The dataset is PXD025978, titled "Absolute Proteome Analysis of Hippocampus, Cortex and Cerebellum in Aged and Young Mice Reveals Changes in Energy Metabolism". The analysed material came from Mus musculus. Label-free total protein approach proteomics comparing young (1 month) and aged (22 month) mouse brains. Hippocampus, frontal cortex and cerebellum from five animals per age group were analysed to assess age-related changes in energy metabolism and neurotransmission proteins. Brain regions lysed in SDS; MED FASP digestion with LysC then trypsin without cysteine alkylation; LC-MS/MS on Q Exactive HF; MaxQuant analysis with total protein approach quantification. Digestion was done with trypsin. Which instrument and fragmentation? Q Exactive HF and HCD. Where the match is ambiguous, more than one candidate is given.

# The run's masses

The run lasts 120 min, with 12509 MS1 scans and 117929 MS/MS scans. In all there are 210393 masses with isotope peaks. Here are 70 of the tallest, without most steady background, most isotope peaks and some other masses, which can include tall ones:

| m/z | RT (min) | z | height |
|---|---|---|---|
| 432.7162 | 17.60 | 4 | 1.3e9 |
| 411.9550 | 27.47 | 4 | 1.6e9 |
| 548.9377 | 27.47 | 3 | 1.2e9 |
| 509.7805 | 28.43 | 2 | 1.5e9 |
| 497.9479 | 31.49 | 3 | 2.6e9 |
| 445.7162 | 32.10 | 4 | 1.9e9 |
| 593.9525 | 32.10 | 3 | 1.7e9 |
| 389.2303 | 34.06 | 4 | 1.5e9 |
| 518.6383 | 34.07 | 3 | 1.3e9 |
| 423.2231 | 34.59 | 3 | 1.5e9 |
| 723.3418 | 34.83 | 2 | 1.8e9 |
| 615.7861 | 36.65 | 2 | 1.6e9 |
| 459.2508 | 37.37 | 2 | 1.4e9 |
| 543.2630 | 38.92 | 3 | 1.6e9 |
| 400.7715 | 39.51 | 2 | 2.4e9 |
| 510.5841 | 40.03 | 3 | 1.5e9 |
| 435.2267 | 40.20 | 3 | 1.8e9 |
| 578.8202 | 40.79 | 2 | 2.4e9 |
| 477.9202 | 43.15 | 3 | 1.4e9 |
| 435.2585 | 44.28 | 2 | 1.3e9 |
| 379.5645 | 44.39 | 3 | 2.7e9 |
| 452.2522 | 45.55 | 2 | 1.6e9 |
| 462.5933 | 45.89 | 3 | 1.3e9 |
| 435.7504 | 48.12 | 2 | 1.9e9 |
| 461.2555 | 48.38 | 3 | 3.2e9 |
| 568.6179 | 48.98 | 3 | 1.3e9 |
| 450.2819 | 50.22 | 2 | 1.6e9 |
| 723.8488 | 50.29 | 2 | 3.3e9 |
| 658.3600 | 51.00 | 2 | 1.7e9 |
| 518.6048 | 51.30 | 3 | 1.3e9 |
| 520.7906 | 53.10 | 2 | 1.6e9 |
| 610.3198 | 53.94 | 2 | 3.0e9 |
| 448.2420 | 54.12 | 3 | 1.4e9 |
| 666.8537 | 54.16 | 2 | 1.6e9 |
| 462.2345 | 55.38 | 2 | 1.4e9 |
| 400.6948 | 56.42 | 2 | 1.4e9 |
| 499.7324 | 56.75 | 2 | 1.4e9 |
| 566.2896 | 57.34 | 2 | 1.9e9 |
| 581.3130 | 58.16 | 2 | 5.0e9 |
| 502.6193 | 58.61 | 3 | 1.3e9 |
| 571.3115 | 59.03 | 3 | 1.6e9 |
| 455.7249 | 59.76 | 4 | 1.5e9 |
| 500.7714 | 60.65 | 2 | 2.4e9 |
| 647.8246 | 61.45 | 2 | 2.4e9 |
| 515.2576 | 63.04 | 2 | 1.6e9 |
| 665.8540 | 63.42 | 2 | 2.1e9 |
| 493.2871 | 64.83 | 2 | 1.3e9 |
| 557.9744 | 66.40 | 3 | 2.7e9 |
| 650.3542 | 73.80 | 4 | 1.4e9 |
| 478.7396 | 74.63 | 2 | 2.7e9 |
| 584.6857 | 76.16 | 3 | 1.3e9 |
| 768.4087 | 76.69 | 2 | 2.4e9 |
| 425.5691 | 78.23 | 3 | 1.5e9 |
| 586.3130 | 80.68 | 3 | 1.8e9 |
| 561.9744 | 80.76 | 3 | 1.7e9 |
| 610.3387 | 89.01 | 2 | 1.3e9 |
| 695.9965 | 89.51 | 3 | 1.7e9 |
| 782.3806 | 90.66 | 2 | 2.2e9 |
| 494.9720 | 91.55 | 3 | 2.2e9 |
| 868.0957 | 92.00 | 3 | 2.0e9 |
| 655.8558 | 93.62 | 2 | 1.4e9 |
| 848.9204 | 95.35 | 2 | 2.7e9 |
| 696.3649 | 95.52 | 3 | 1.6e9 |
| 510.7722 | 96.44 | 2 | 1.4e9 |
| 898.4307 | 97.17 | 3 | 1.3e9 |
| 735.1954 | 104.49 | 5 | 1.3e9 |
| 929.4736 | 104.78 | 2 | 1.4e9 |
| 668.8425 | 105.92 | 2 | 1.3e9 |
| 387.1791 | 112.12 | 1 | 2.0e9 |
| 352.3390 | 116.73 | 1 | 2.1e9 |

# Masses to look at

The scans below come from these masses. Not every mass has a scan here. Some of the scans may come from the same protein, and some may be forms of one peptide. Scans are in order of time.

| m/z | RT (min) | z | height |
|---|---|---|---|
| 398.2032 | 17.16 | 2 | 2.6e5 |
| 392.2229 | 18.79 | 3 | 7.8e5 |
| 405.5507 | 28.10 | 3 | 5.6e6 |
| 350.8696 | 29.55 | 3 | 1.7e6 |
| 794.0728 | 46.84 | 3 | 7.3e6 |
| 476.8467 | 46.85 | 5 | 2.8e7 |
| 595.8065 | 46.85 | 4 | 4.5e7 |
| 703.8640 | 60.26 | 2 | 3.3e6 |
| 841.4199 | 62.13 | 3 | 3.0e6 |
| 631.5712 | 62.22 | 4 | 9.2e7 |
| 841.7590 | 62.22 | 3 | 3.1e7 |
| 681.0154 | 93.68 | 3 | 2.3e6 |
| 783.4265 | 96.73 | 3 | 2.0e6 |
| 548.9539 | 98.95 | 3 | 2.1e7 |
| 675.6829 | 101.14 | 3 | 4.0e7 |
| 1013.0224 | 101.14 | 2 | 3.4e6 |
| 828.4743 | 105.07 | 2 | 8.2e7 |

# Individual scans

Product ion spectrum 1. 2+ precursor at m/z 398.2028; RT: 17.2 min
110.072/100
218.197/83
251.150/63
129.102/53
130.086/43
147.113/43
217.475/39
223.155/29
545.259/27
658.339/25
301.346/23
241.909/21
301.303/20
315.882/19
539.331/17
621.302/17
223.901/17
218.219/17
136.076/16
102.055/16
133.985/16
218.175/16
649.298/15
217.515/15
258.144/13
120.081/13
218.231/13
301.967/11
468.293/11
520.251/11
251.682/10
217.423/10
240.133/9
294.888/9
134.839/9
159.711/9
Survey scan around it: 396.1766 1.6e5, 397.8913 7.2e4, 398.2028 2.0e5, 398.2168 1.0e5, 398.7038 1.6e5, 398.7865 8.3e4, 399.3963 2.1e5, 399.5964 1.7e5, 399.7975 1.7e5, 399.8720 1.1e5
Likeliest peptide: IHPDGEK (very low, 30%) or anything else (moderate, 70%)
What each peak is: 102.06 -> imm E, 110.07 -> imm H, 129.10 -> y1-H2O, 130.09 -> y1-NH3, 147.11 -> y1, 223.16 -> a2, 251.15 -> b2, 258.14 -> y2-H2O, 520.25 -> b5, 545.26 -> y5, 621.30 -> a6, 649.30 -> b6

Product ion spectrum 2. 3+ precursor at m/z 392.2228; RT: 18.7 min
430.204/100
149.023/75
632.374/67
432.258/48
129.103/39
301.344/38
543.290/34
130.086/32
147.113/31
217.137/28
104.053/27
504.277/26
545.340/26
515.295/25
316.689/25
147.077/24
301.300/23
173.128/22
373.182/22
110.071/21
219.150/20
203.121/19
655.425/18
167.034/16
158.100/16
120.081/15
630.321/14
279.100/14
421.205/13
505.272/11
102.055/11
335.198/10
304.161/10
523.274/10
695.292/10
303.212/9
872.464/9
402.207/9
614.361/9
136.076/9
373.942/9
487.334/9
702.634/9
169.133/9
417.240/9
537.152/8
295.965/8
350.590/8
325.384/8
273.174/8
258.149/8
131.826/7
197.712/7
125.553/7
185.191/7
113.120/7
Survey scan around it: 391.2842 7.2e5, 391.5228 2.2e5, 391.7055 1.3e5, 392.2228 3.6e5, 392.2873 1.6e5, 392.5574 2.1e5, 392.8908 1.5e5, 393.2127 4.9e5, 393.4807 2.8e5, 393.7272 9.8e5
Likeliest peptide: RSEGLSLERK (very high, 99%)
What each peak is: 102.06 -> imm E, 129.10 -> y1-H2O, 130.09 -> y1-NH3, 147.11 -> y1, 273.17 -> y4++, 303.21 -> y2, 316.69 -> y5++, 373.18 -> b3, 402.21 -> a4, 430.20 -> b4, 432.26 -> y3, 515.30 -> a5, 543.29 -> b5, 545.34 -> y4, 614.36 -> y5-H2O, 630.32 -> b6, 632.37 -> y5

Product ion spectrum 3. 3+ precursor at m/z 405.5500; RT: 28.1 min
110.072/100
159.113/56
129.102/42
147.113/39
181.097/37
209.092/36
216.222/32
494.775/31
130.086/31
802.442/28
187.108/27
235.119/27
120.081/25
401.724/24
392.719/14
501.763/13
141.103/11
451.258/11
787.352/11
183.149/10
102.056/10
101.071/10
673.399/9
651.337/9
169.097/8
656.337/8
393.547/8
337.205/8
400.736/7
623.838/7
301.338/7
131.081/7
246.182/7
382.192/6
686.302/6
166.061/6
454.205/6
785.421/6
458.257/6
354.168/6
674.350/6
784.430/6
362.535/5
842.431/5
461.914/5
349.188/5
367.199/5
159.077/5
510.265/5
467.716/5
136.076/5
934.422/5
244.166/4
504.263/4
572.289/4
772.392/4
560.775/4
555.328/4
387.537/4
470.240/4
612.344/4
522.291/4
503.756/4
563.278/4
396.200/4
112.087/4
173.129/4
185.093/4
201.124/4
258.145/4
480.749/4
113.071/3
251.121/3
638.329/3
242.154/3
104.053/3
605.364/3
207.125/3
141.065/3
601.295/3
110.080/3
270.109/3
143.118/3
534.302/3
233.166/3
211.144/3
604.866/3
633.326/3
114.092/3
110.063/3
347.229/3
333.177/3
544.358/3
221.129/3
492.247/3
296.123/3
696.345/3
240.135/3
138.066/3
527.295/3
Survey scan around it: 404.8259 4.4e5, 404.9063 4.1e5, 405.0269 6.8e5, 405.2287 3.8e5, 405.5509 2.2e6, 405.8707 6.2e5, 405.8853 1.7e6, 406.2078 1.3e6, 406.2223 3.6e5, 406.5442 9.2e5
Likeliest peptide: EPSVEERLQK (high, 95%)
What each peak is: 101.07 -> imm Q, 102.06 -> a1, 112.09 -> imm R-NH3, 129.10 -> y1-H2O, 130.09 -> y1-NH3, 147.11 -> y1, 209.09 -> b2-H2O, 258.15 -> y2-NH3, 296.12 -> b3-H2O, 337.21 -> y5++, 362.54 -> y9+++, 392.72 -> y6-H2O++, 401.72 -> y6++, 451.26 -> y7++, 494.78 -> y8++, 527.30 -> internal ERLQ, 544.36 -> y4, 673.40 -> y5, 784.43 -> y6-H2O, 785.42 -> y6-NH3, 802.44 -> y6

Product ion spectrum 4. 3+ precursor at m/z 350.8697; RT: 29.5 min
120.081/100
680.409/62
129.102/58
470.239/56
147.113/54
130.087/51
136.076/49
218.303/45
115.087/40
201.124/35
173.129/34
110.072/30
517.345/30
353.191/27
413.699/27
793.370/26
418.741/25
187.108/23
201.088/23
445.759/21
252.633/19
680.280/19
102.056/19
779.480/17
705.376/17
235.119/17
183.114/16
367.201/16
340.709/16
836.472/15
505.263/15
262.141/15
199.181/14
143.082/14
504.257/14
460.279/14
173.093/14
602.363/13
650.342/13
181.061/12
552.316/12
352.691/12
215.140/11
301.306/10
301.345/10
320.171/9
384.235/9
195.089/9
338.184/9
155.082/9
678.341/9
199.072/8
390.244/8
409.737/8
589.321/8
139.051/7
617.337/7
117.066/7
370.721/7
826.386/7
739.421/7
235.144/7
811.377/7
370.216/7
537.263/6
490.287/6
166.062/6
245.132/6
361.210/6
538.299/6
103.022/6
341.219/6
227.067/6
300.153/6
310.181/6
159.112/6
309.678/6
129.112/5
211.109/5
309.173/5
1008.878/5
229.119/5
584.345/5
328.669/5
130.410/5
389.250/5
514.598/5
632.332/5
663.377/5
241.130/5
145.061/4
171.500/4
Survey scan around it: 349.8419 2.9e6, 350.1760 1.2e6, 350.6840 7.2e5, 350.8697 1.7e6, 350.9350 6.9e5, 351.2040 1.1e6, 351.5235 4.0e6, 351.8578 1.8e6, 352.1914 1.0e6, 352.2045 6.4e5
Likeliest peptide: AAEVYTRLK (very high, 99%)
What each peak is: 102.06 -> imm E, 115.09 -> a2, 129.10 -> y1-H2O, 129.11 -> imm R, 130.09 -> y1-NH3, 136.08 -> imm Y, 143.08 -> b2, 147.11 -> y1, 340.71 -> y5++, 390.24 -> y6++, 445.76 -> y7-H2O++, 490.29 -> y8++, 517.35 -> y4, 663.38 -> y5-NH3, 680.41 -> y5, 779.48 -> y6

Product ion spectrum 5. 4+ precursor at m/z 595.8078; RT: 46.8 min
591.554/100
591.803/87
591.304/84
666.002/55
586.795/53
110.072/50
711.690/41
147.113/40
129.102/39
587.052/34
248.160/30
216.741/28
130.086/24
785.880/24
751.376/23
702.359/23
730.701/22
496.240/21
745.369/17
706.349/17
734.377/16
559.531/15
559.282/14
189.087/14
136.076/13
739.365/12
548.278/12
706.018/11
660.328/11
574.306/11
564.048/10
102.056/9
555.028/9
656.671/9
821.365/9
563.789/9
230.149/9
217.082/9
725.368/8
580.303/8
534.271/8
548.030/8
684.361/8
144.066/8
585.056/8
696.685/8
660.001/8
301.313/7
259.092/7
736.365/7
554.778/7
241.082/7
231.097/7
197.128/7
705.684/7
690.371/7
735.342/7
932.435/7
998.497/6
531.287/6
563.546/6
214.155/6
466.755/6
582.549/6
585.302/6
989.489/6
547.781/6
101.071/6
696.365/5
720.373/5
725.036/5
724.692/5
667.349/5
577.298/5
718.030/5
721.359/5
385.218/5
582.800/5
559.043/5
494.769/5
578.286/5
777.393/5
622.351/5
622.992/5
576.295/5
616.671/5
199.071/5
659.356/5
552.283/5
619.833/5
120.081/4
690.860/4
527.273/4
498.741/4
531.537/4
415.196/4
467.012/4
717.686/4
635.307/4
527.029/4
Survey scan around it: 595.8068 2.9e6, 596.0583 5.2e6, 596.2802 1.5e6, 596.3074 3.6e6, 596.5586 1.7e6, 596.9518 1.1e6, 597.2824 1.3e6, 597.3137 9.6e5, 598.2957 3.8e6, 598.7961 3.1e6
Likeliest peptide: EEEERRIAEMGRPILGEHTK (high, 90%)
What each peak is: 102.06 -> a1, 110.07 -> imm H, 129.10 -> y1-H2O, 130.09 -> y1-NH3, 147.11 -> y1, 230.15 -> y2-H2O, 231.10 -> a2, 241.08 -> b2-H2O, 248.16 -> y2, 259.09 -> b2, 385.22 -> y3, 415.20 -> b6++, 496.24 -> b12+++, 498.74 -> b8-NH3++, 531.29 -> y18++++, 531.54 -> y18++++ iso1, 563.55 -> y19++++, 591.30 -> parent-H2O++++, 591.55 -> parent-NH3++++, 591.80 -> parent-NH3++++ iso1, 619.83 -> y11++, 622.99 -> b16+++, 666.00 -> b17+++, 667.35 -> y6-NH3, 684.36 -> y6, 711.69 -> b18+++, 735.34 -> b12-NH3++, 745.37 -> b19+++, 989.49 -> b17-H2O++, 998.50 -> b17++

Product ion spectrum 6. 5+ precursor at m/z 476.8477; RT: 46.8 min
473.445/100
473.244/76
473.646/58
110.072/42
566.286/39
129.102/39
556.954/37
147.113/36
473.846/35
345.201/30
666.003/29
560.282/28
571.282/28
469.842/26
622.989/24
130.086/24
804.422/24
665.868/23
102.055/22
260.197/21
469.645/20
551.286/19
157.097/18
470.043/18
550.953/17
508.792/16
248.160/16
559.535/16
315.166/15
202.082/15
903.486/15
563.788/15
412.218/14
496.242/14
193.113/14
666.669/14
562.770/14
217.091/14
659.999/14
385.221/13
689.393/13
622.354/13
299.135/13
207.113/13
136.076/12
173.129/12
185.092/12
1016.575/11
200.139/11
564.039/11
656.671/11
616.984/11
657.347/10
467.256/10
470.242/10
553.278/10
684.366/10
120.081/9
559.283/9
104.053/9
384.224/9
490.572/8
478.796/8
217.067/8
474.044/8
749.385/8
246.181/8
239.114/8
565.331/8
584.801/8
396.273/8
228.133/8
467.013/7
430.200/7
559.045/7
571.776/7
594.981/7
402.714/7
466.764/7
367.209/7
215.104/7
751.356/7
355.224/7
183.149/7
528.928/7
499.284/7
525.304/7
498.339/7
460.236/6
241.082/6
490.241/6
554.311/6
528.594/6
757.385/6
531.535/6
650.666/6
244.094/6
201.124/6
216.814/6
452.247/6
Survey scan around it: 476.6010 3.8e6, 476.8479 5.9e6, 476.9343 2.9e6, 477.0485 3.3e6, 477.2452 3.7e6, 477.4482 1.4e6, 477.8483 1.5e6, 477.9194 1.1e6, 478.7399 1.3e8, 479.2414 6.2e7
The same neutral mass as scan 5, at another charge and at about the same time. Shared peaks include that scan's b12+++, b16+++, b17+++, y1, y2, y3 and y6.
Likeliest peptide: EEEERRIAEMGRPILGEHTK (very high, 99%)
What each peak is: 102.06 -> a1, 104.05 -> imm M, 110.07 -> imm H, 129.10 -> y1-H2O, 130.09 -> y1-NH3, 147.11 -> y1, 193.11 -> y3++, 241.08 -> b2-H2O, 248.16 -> y2, 367.21 -> y3-H2O, 385.22 -> y3, 473.24 -> parent-H2O^5, 473.45 -> parent-NH3^5, 473.65 -> parent-NH3^5 iso1, 473.85 -> parent-NH3^5 iso2, 474.04 -> parent-NH3^5 iso3, 496.24 -> b12+++, 528.59 -> b13+++, 528.93 -> b13+++ iso1, 553.28 -> y5-H2O, 554.31 -> y10++, 562.77 -> b9-H2O++, 566.29 -> b14+++, 571.28 -> y5, 571.78 -> b9++, 622.99 -> b16+++, 666.00 -> b17+++, 684.37 -> y6

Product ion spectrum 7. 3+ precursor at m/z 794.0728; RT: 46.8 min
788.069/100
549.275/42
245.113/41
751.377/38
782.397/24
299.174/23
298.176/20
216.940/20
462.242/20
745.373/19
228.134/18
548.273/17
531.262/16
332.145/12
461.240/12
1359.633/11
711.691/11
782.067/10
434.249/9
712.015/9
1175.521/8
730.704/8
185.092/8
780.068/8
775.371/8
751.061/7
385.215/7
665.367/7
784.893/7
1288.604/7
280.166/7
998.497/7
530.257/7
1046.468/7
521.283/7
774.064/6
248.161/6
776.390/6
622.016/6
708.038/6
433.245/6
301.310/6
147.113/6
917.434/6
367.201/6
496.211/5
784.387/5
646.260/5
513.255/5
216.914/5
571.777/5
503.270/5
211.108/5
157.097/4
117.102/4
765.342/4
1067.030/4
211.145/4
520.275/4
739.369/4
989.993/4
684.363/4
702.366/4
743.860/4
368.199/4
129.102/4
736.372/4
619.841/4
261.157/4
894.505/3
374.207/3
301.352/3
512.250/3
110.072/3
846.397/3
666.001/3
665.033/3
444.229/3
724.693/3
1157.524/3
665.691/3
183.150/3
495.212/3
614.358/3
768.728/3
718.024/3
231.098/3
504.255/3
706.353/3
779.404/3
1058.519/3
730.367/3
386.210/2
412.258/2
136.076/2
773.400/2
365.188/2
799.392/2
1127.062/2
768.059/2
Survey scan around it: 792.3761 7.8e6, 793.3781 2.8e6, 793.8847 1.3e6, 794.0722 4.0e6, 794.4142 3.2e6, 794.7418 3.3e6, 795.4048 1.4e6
The same neutral mass as scan 5, at another charge and at about the same time. Recurring here: that scan's b17++, y1, y2, y3, y6 and y11++.
Likeliest peptide: EEEERRIAEMGRPILGEHTK (high, 90%)
What each peak is: 110.07 -> imm H, 129.10 -> y1-H2O, 147.11 -> y1, 231.10 -> a2, 248.16 -> y2, 368.20 -> y3-NH3, 385.22 -> y3, 571.78 -> b9++, 619.84 -> y11++, 665.03 -> y17+++, 684.36 -> y6, 743.86 -> b12++, 751.06 -> y19+++, 788.07 -> parent-H2O+++, 894.51 -> y8, 989.99 -> b17-NH3++, 998.50 -> b17++, 1058.52 -> b18-NH3++, 1067.03 -> b18++
Probable second peptide in the scan: VQALEEANNDLENK, charge 2, m/z 793.88; its peaks: 228.13 -> b2, 261.16 -> y2, 299.17 -> b3, 412.26 -> b4, 846.40 -> y7, 917.43 -> y8, 1175.52 -> y10, 1288.60 -> y11, 1359.63 -> y12

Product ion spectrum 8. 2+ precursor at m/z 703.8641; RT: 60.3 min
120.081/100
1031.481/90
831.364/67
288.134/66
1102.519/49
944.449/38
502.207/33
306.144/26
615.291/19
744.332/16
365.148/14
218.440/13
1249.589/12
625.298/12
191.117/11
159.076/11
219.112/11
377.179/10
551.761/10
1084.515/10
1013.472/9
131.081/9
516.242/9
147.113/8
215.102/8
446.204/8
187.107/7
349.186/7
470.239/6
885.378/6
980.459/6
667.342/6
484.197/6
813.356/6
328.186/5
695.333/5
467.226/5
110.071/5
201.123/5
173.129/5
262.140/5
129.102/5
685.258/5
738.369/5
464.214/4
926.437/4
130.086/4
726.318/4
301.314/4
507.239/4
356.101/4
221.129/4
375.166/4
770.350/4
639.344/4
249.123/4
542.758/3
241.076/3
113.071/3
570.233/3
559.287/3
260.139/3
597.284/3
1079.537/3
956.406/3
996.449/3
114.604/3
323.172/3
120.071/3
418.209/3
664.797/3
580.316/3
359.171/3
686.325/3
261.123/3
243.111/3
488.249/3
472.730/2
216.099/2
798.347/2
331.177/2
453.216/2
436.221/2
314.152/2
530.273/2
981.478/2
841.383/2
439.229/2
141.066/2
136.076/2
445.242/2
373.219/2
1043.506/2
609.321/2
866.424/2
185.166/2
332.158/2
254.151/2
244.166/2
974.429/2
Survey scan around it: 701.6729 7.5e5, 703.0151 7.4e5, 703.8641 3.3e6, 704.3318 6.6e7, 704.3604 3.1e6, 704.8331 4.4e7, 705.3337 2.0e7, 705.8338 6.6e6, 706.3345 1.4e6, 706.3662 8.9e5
Likeliest peptide: DVIVNQEGEYIK (high, 90%)
What each peak is: 129.10 -> y1-H2O, 130.09 -> y1-NH3, 136.08 -> imm Y, 147.11 -> y1, 187.11 -> a2, 215.10 -> b2, 328.19 -> b3, 609.32 -> y5, 738.37 -> y6, 866.42 -> y7, 980.46 -> y8, 1079.54 -> y9
Probable second peptide in the scan: GTFASLSELHCDK, charge 2, m/z 704.33; its peaks: 159.08 -> b2, 262.14 -> y2, 306.14 -> b3, 365.15 -> y3, 377.18 -> b4, 464.21 -> b5, 502.21 -> y4, 615.29 -> y5, 744.33 -> y6, 831.36 -> y7, 944.45 -> y8, 1031.48 -> y9, 1102.52 -> y10, 1249.59 -> y11

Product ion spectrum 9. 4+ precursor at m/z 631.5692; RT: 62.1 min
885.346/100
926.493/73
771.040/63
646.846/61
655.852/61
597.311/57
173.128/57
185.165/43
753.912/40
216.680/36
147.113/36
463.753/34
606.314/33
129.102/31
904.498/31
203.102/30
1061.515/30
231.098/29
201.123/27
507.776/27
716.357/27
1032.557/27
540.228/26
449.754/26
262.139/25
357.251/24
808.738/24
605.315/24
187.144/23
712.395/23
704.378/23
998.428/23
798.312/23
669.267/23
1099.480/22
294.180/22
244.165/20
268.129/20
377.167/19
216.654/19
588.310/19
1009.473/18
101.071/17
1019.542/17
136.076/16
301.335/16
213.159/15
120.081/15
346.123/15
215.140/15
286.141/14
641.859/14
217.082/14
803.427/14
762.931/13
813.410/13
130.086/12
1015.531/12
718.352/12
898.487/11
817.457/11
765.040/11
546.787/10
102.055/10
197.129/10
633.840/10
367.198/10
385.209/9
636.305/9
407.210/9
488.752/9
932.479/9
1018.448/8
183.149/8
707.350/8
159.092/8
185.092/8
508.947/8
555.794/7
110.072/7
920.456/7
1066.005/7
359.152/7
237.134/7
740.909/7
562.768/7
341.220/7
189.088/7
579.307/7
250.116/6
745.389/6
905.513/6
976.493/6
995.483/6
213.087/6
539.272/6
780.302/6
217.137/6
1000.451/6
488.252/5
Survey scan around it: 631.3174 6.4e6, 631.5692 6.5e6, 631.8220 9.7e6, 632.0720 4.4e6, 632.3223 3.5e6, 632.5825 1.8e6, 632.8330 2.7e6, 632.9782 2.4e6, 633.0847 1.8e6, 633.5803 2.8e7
Likeliest peptide: VHARDHPIPSTVITISEEYDDK picked at isotope +1 (very high, 99%)
What each peak is: 102.06 -> imm E, 110.07 -> imm H, 129.10 -> y1-H2O, 130.09 -> y1-NH3, 136.08 -> imm Y, 147.11 -> y1, 173.13 -> internal TV-CO, 185.09 -> internal PS, 185.17 -> internal VI-CO, 187.14 -> internal IT-CO, 189.09 -> y3++, 197.13 -> internal IT-H2O, 201.12 -> internal TV, 213.16 -> internal VI, 215.14 -> internal IT, 217.08 -> internal SE, 237.13 -> b2, 262.14 -> y2, 268.13 -> internal PST-H2O, 286.14 -> internal PST, 346.12 -> internal SEE, 359.15 -> y3-H2O, 377.17 -> y3, 385.21 -> internal PSTV, 407.21 -> b7++, 463.75 -> b8++, 508.95 -> b14+++, 540.23 -> y4, 546.79 -> b10-H2O++, 555.79 -> b10++, 579.31 -> b5, 597.31 -> b11-H2O++, 606.31 -> b11++, 646.85 -> b12-H2O++, 655.85 -> b12++, 669.27 -> y5, 712.40 -> b13++, 716.36 -> b6, 753.91 -> b14-H2O++, 780.30 -> y6-H2O, 798.31 -> y6, 813.41 -> b7, 885.35 -> y7, 926.49 -> b8, 998.43 -> y8, 1099.48 -> y9

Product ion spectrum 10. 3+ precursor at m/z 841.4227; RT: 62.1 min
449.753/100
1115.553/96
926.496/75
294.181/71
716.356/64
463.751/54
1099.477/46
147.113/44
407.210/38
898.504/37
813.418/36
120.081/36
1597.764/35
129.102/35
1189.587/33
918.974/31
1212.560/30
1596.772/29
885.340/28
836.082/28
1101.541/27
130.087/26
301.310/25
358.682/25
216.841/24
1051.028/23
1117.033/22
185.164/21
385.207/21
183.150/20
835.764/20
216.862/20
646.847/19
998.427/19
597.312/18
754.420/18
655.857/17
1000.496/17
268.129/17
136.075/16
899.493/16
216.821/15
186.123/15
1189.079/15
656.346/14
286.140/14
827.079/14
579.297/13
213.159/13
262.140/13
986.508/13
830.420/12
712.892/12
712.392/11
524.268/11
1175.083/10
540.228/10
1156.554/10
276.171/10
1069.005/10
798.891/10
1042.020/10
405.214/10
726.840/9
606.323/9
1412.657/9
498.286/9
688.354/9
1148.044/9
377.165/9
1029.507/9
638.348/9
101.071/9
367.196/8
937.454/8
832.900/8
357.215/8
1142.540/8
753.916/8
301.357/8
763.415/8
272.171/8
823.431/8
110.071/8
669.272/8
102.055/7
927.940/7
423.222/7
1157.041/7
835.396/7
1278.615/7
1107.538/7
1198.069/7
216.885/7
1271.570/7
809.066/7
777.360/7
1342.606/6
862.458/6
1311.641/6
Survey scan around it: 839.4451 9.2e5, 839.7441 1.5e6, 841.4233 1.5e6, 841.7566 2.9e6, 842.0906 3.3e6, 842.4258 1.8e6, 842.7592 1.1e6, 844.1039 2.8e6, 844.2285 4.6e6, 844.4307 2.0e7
Likeliest peptide: VHARDHPIPSTVITISEEYDDK (very high, 99%)
What each peak is: 102.06 -> imm E, 110.07 -> imm H, 129.10 -> y1-H2O, 130.09 -> y1-NH3, 136.08 -> imm Y, 147.11 -> y1, 262.14 -> y2, 268.13 -> internal PST-H2O, 286.14 -> internal PST, 358.68 -> b6++, 377.17 -> y3, 385.21 -> internal PSTV, 407.21 -> b7++, 463.75 -> b8++, 540.23 -> y4, 579.30 -> b5, 597.31 -> b11-H2O++, 606.32 -> b11++, 646.85 -> b12-H2O++, 655.86 -> b12++, 669.27 -> y5, 712.39 -> b13++, 712.89 -> b13++ iso1, 716.36 -> b6, 753.92 -> b14-H2O++, 798.89 -> y14++, 813.42 -> b7, 885.34 -> y7, 898.50 -> a8, 918.97 -> b17-NH3++, 926.50 -> b8, 998.43 -> y8, 1099.48 -> y9, 1212.56 -> y10, 1311.64 -> y11, 1412.66 -> y12, 1596.77 -> y14, 1597.76 -> y14 iso1

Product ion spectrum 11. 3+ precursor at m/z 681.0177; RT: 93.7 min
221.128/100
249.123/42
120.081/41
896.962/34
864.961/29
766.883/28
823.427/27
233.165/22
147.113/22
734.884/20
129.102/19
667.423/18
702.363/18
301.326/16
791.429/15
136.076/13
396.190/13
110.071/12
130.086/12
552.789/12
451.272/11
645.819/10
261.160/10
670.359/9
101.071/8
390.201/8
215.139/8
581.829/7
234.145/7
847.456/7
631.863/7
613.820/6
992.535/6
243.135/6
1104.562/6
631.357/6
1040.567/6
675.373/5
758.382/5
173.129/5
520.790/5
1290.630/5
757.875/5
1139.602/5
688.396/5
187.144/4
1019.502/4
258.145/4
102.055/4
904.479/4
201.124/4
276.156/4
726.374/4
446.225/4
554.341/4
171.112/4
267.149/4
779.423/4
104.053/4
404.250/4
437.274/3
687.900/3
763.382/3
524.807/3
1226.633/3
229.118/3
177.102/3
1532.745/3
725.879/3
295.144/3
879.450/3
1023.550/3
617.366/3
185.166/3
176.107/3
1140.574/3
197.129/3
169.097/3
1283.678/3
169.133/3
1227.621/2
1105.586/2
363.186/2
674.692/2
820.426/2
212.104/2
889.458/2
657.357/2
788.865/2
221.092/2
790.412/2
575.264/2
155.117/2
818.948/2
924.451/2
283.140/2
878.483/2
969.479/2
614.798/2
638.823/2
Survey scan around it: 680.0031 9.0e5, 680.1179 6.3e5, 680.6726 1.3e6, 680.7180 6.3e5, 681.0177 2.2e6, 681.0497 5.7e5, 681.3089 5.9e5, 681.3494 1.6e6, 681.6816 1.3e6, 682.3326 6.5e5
Likeliest peptide: TFFIEIGEPRLVEM[+15.9949]SEK (very high, 99%)
What each peak is: 102.06 -> imm E, 104.05 -> imm M, 120.08 -> imm F, 129.10 -> y1-H2O, 130.09 -> y1-NH3, 147.11 -> y1, 201.12 -> internal VE-CO, 215.14 -> internal IE-CO, 221.13 -> a2, 229.12 -> internal VE, 233.17 -> internal FI-CO, 243.14 -> internal IE, 249.12 -> b2, 258.15 -> y2-H2O, 261.16 -> internal FI, 267.15 -> internal FF-CO, 276.16 -> y2, 295.14 -> internal FF, 363.19 -> y3, 390.20 -> internal FIE, 396.19 -> b3, 446.23 -> y4-CH4SO, 520.79 -> y9-CH4SO++, 552.79 -> y9++, 575.26 -> y5-CH4SO, 613.82 -> y11-CH4SO++, 645.82 -> y11++, 670.36 -> y12-CH4SO++, 702.36 -> y12++, 734.88 -> y13-CH4SO++, 757.88 -> y13-H2O++, 758.38 -> y13-H2O++ iso1, 766.88 -> y13++, 790.41 -> b7-H2O, 791.43 -> y14-CH4SO++, 823.43 -> y14++, 864.96 -> y15-CH4SO++, 896.96 -> y15++, 1040.57 -> y9-CH4SO, 1104.56 -> y9, 1226.63 -> y11-CH4SO, 1290.63 -> y11, 1532.75 -> y13
Probable second peptide in the scan: VARGAVLPHFNVLFDGLSK, charge 3, m/z 680.72; its peaks: 171.11 -> b2, 234.15 -> y2, 404.25 -> y4, 554.34 -> b6, 667.42 -> b7, 779.42 -> y7, 992.54 -> y9, 1139.60 -> y10

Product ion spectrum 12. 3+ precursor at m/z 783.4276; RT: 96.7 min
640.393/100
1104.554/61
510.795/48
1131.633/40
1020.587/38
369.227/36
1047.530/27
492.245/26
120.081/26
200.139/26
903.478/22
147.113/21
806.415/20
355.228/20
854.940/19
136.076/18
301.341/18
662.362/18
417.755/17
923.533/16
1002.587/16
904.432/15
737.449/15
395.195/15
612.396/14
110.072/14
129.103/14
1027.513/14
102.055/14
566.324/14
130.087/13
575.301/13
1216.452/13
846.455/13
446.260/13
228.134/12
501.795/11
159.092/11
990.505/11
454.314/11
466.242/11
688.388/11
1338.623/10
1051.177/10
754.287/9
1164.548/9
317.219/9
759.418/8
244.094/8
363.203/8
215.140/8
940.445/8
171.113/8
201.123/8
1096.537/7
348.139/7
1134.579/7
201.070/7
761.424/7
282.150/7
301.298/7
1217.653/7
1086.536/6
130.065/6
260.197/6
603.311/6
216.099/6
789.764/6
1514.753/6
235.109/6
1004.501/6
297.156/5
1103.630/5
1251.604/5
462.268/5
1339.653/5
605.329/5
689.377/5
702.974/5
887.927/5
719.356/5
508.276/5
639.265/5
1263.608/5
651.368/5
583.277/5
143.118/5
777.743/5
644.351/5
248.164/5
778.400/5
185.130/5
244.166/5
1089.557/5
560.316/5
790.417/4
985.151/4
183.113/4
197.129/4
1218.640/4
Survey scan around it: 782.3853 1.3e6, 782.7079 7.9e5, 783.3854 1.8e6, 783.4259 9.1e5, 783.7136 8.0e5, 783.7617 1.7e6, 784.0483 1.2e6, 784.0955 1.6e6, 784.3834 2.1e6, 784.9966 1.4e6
Likeliest peptide: LRIAWPPPAELGGSGSALEEGIK (very high, 99%)
What each peak is: 102.06 -> imm E, 129.10 -> y1-H2O, 130.09 -> y1-NH3, 143.12 -> internal LG-CO, 147.11 -> y1, 159.09 -> imm W, 171.11 -> internal LG, 185.13 -> internal IA, 216.10 -> internal GSA, 228.13 -> internal LGG, 260.20 -> y2, 317.22 -> y3, 363.20 -> internal PPPA, 369.23 -> b6++, 395.20 -> internal PPAE, 417.76 -> b7++, 446.26 -> y4, 454.31 -> b4, 492.25 -> internal PPPAE, 501.80 -> b9++, 508.28 -> internal PPAEL, 566.32 -> b10++, 575.30 -> y5, 605.33 -> internal PPPAEL, 612.40 -> a5, 640.39 -> b5, 651.37 -> b12++, 688.39 -> y6, 737.45 -> b6, 759.42 -> y7, 777.74 -> parent-NH3+++, 806.42 -> y17++, 846.46 -> y8, 854.94 -> y18++, 903.48 -> y9, 990.51 -> y10, 1002.59 -> b9, 1047.53 -> y11, 1086.54 -> y12-H2O, 1103.63 -> a10, 1104.55 -> y12, 1131.63 -> b10, 1514.75 -> y16

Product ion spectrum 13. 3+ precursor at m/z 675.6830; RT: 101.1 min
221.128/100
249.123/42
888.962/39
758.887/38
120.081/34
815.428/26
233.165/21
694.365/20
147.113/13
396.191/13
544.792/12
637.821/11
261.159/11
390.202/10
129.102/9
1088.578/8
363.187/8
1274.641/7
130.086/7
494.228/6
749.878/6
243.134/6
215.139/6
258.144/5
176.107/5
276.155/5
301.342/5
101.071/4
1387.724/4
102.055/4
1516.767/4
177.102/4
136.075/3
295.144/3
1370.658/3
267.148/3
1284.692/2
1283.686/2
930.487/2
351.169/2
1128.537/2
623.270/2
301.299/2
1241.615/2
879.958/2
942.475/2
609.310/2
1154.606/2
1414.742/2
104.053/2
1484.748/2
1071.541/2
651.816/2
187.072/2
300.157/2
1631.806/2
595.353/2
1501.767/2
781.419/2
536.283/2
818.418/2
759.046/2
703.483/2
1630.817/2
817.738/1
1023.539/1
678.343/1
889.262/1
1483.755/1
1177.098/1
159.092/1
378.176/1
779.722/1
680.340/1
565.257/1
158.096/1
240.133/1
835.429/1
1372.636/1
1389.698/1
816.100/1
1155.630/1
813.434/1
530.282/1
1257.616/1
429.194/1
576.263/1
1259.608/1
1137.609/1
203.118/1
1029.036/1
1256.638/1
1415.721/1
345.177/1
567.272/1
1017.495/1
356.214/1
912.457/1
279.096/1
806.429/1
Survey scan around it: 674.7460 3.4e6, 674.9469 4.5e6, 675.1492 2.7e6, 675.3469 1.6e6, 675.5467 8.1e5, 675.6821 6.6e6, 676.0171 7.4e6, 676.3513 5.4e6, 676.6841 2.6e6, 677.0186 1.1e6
Against scan 11, the neutral mass is about 16.00 Da lighter. Recurring here: that scan's b2, b3, y1, y2 and y3. Moved by the same mass, divided by the ion's charge: scan 11's y9 to 1088.58, y9++ to 544.79, y11 to 1274.64, y11++ to 637.82, y12++ to 694.37.
Likeliest peptide: TFFIEIGEPRLVEMSEK (very high, 99%)
What each peak is: 102.06 -> imm E, 104.05 -> imm M, 120.08 -> imm F, 129.10 -> y1-H2O, 130.09 -> y1-NH3, 147.11 -> y1, 187.07 -> internal GE, 215.14 -> internal IE-CO, 221.13 -> a2, 233.17 -> internal FI-CO, 243.13 -> internal IE, 249.12 -> b2, 258.14 -> y2-H2O, 261.16 -> internal FI, 267.15 -> internal FF-CO, 276.16 -> y2, 295.14 -> internal FF, 300.16 -> internal EIG, 345.18 -> y3-H2O, 363.19 -> y3, 390.20 -> internal FIE, 396.19 -> b3, 429.19 -> internal EIGE, 494.23 -> y4, 536.28 -> y9-NH3++, 544.79 -> y9++, 595.35 -> internal PRLVE, 609.31 -> y10++, 623.27 -> y5, 637.82 -> y11++, 694.37 -> y12++, 749.88 -> y13-H2O++, 758.89 -> y13++, 806.43 -> y14-H2O++, 815.43 -> y14++, 835.43 -> y7, 879.96 -> y15-H2O++, 888.96 -> y15++, 1071.54 -> y9-NH3, 1088.58 -> y9, 1256.64 -> y11-H2O, 1257.62 -> y11-NH3, 1274.64 -> y11, 1387.72 -> y12, 1516.77 -> y13

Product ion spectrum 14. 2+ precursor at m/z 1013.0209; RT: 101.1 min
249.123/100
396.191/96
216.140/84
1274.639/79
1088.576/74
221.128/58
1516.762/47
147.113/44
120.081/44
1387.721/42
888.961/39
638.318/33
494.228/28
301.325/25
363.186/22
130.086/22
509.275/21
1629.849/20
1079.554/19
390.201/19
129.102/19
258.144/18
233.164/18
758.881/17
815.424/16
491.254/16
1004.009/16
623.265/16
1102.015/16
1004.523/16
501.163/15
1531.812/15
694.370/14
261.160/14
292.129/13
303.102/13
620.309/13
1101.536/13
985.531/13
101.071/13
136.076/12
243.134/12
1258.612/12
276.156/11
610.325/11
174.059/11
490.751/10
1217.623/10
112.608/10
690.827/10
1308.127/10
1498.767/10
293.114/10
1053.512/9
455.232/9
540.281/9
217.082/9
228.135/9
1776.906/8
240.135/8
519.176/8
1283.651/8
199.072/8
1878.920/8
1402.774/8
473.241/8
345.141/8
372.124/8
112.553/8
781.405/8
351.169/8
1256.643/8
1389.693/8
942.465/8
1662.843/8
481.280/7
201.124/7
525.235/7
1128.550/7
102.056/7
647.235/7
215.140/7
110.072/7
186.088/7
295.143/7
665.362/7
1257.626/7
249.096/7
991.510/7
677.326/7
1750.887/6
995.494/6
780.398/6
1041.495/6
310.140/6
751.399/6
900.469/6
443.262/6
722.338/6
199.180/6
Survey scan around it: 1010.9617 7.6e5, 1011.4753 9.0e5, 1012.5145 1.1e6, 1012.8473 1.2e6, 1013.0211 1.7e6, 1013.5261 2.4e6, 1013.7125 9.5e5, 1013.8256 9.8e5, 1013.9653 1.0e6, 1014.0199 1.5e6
The same neutral mass as scan 13, at another charge and at about the same time. Recurring here: that scan's y9, y11, y12, y12++, y13, y13++, y14++ and y15++.
Likeliest peptide: TFFIEIGEPRLVEMSEK (very high, 99%)
What each peak is: 102.06 -> imm E, 120.08 -> imm F, 129.10 -> y1-H2O, 130.09 -> y1-NH3, 147.11 -> y1, 199.07 -> internal SE-H2O, 215.14 -> internal IE-CO, 217.08 -> internal SE, 221.13 -> a2, 233.16 -> internal FI-CO, 243.13 -> internal IE, 249.12 -> b2, 258.14 -> y2-H2O, 261.16 -> internal FI, 276.16 -> y2, 295.14 -> internal FF, 363.19 -> y3, 390.20 -> internal FIE, 396.19 -> b3, 473.24 -> internal LVEM, 481.28 -> a4, 494.23 -> y4, 509.28 -> b4, 610.33 -> a5, 620.31 -> b5-H2O, 623.27 -> y5, 638.32 -> b5, 694.37 -> y12++, 722.34 -> y6, 751.40 -> b6, 758.88 -> y13++, 815.42 -> y14++, 888.96 -> y15++, 991.51 -> y8, 1004.01 -> parent-H2O++, 1088.58 -> y9, 1217.62 -> y10, 1256.64 -> y11-H2O, 1257.63 -> y11-NH3, 1274.64 -> y11, 1387.72 -> y12, 1402.77 -> b12, 1498.77 -> y13-H2O, 1516.76 -> y13, 1531.81 -> b13, 1629.85 -> y14, 1662.84 -> b14, 1776.91 -> y15, 1878.92 -> b16

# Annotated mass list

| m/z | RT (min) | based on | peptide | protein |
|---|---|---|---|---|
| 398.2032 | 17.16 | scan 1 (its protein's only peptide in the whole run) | IHPDGEK (only a guess) | Vash1, if the peptide is right (rests on one peptide) |
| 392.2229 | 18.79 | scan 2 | RSEGLSLERK | Hdgfl2 |
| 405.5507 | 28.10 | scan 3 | EPSVEERLQK | Hdgfl2 |
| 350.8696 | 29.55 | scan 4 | AAEVYTRLK | Hdgfl2 |
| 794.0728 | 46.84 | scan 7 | EEEERRIAEMGRPILGEHTK | Slc8a1 |
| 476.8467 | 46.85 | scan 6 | EEEERRIAEMGRPILGEHTK | Slc8a1 |
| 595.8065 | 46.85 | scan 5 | EEEERRIAEMGRPILGEHTK | Slc8a1 |
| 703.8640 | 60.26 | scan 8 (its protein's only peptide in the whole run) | DVIVNQEGEYIK | Eml4 (rests on one peptide) |
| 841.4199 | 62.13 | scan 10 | VHARDHPIPSTVITISEEYDDK | Slc8a1 |
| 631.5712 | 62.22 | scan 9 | VHARDHPIPSTVITISEEYDDK picked at isotope +1 | Slc8a1 |
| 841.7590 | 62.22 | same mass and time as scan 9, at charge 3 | VHARDHPIPSTVITISEEYDDK picked at isotope +1 | Slc8a1 |
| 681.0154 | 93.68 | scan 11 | TFFIEIGEPRLVEM[+15.9949]SEK | Slc8a1 |
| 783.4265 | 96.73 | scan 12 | LRIAWPPPAELGGSGSALEEGIK | Lima1 |
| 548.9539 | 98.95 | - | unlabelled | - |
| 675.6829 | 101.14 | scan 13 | TFFIEIGEPRLVEMSEK | Slc8a1 |
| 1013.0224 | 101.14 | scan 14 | TFFIEIGEPRLVEMSEK | Slc8a1 |
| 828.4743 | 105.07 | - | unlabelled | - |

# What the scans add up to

- Scans 2, 3 and 4: 3 peptides of Hepatoma-derived growth factor-related protein 2 (Hdgfl2, Q3UMU9). These scans cover residues 449-458, 464-473 and 535-543 of its 669 residues.
- Scans 5, 6, 7, 9, 10, 11, 13 and 14: 3 peptides of Sodium/calcium exchanger 1 (Slc8a1, P70414). These scans cover residues 618-634, 661-682 and 689-708 of its 970 residues.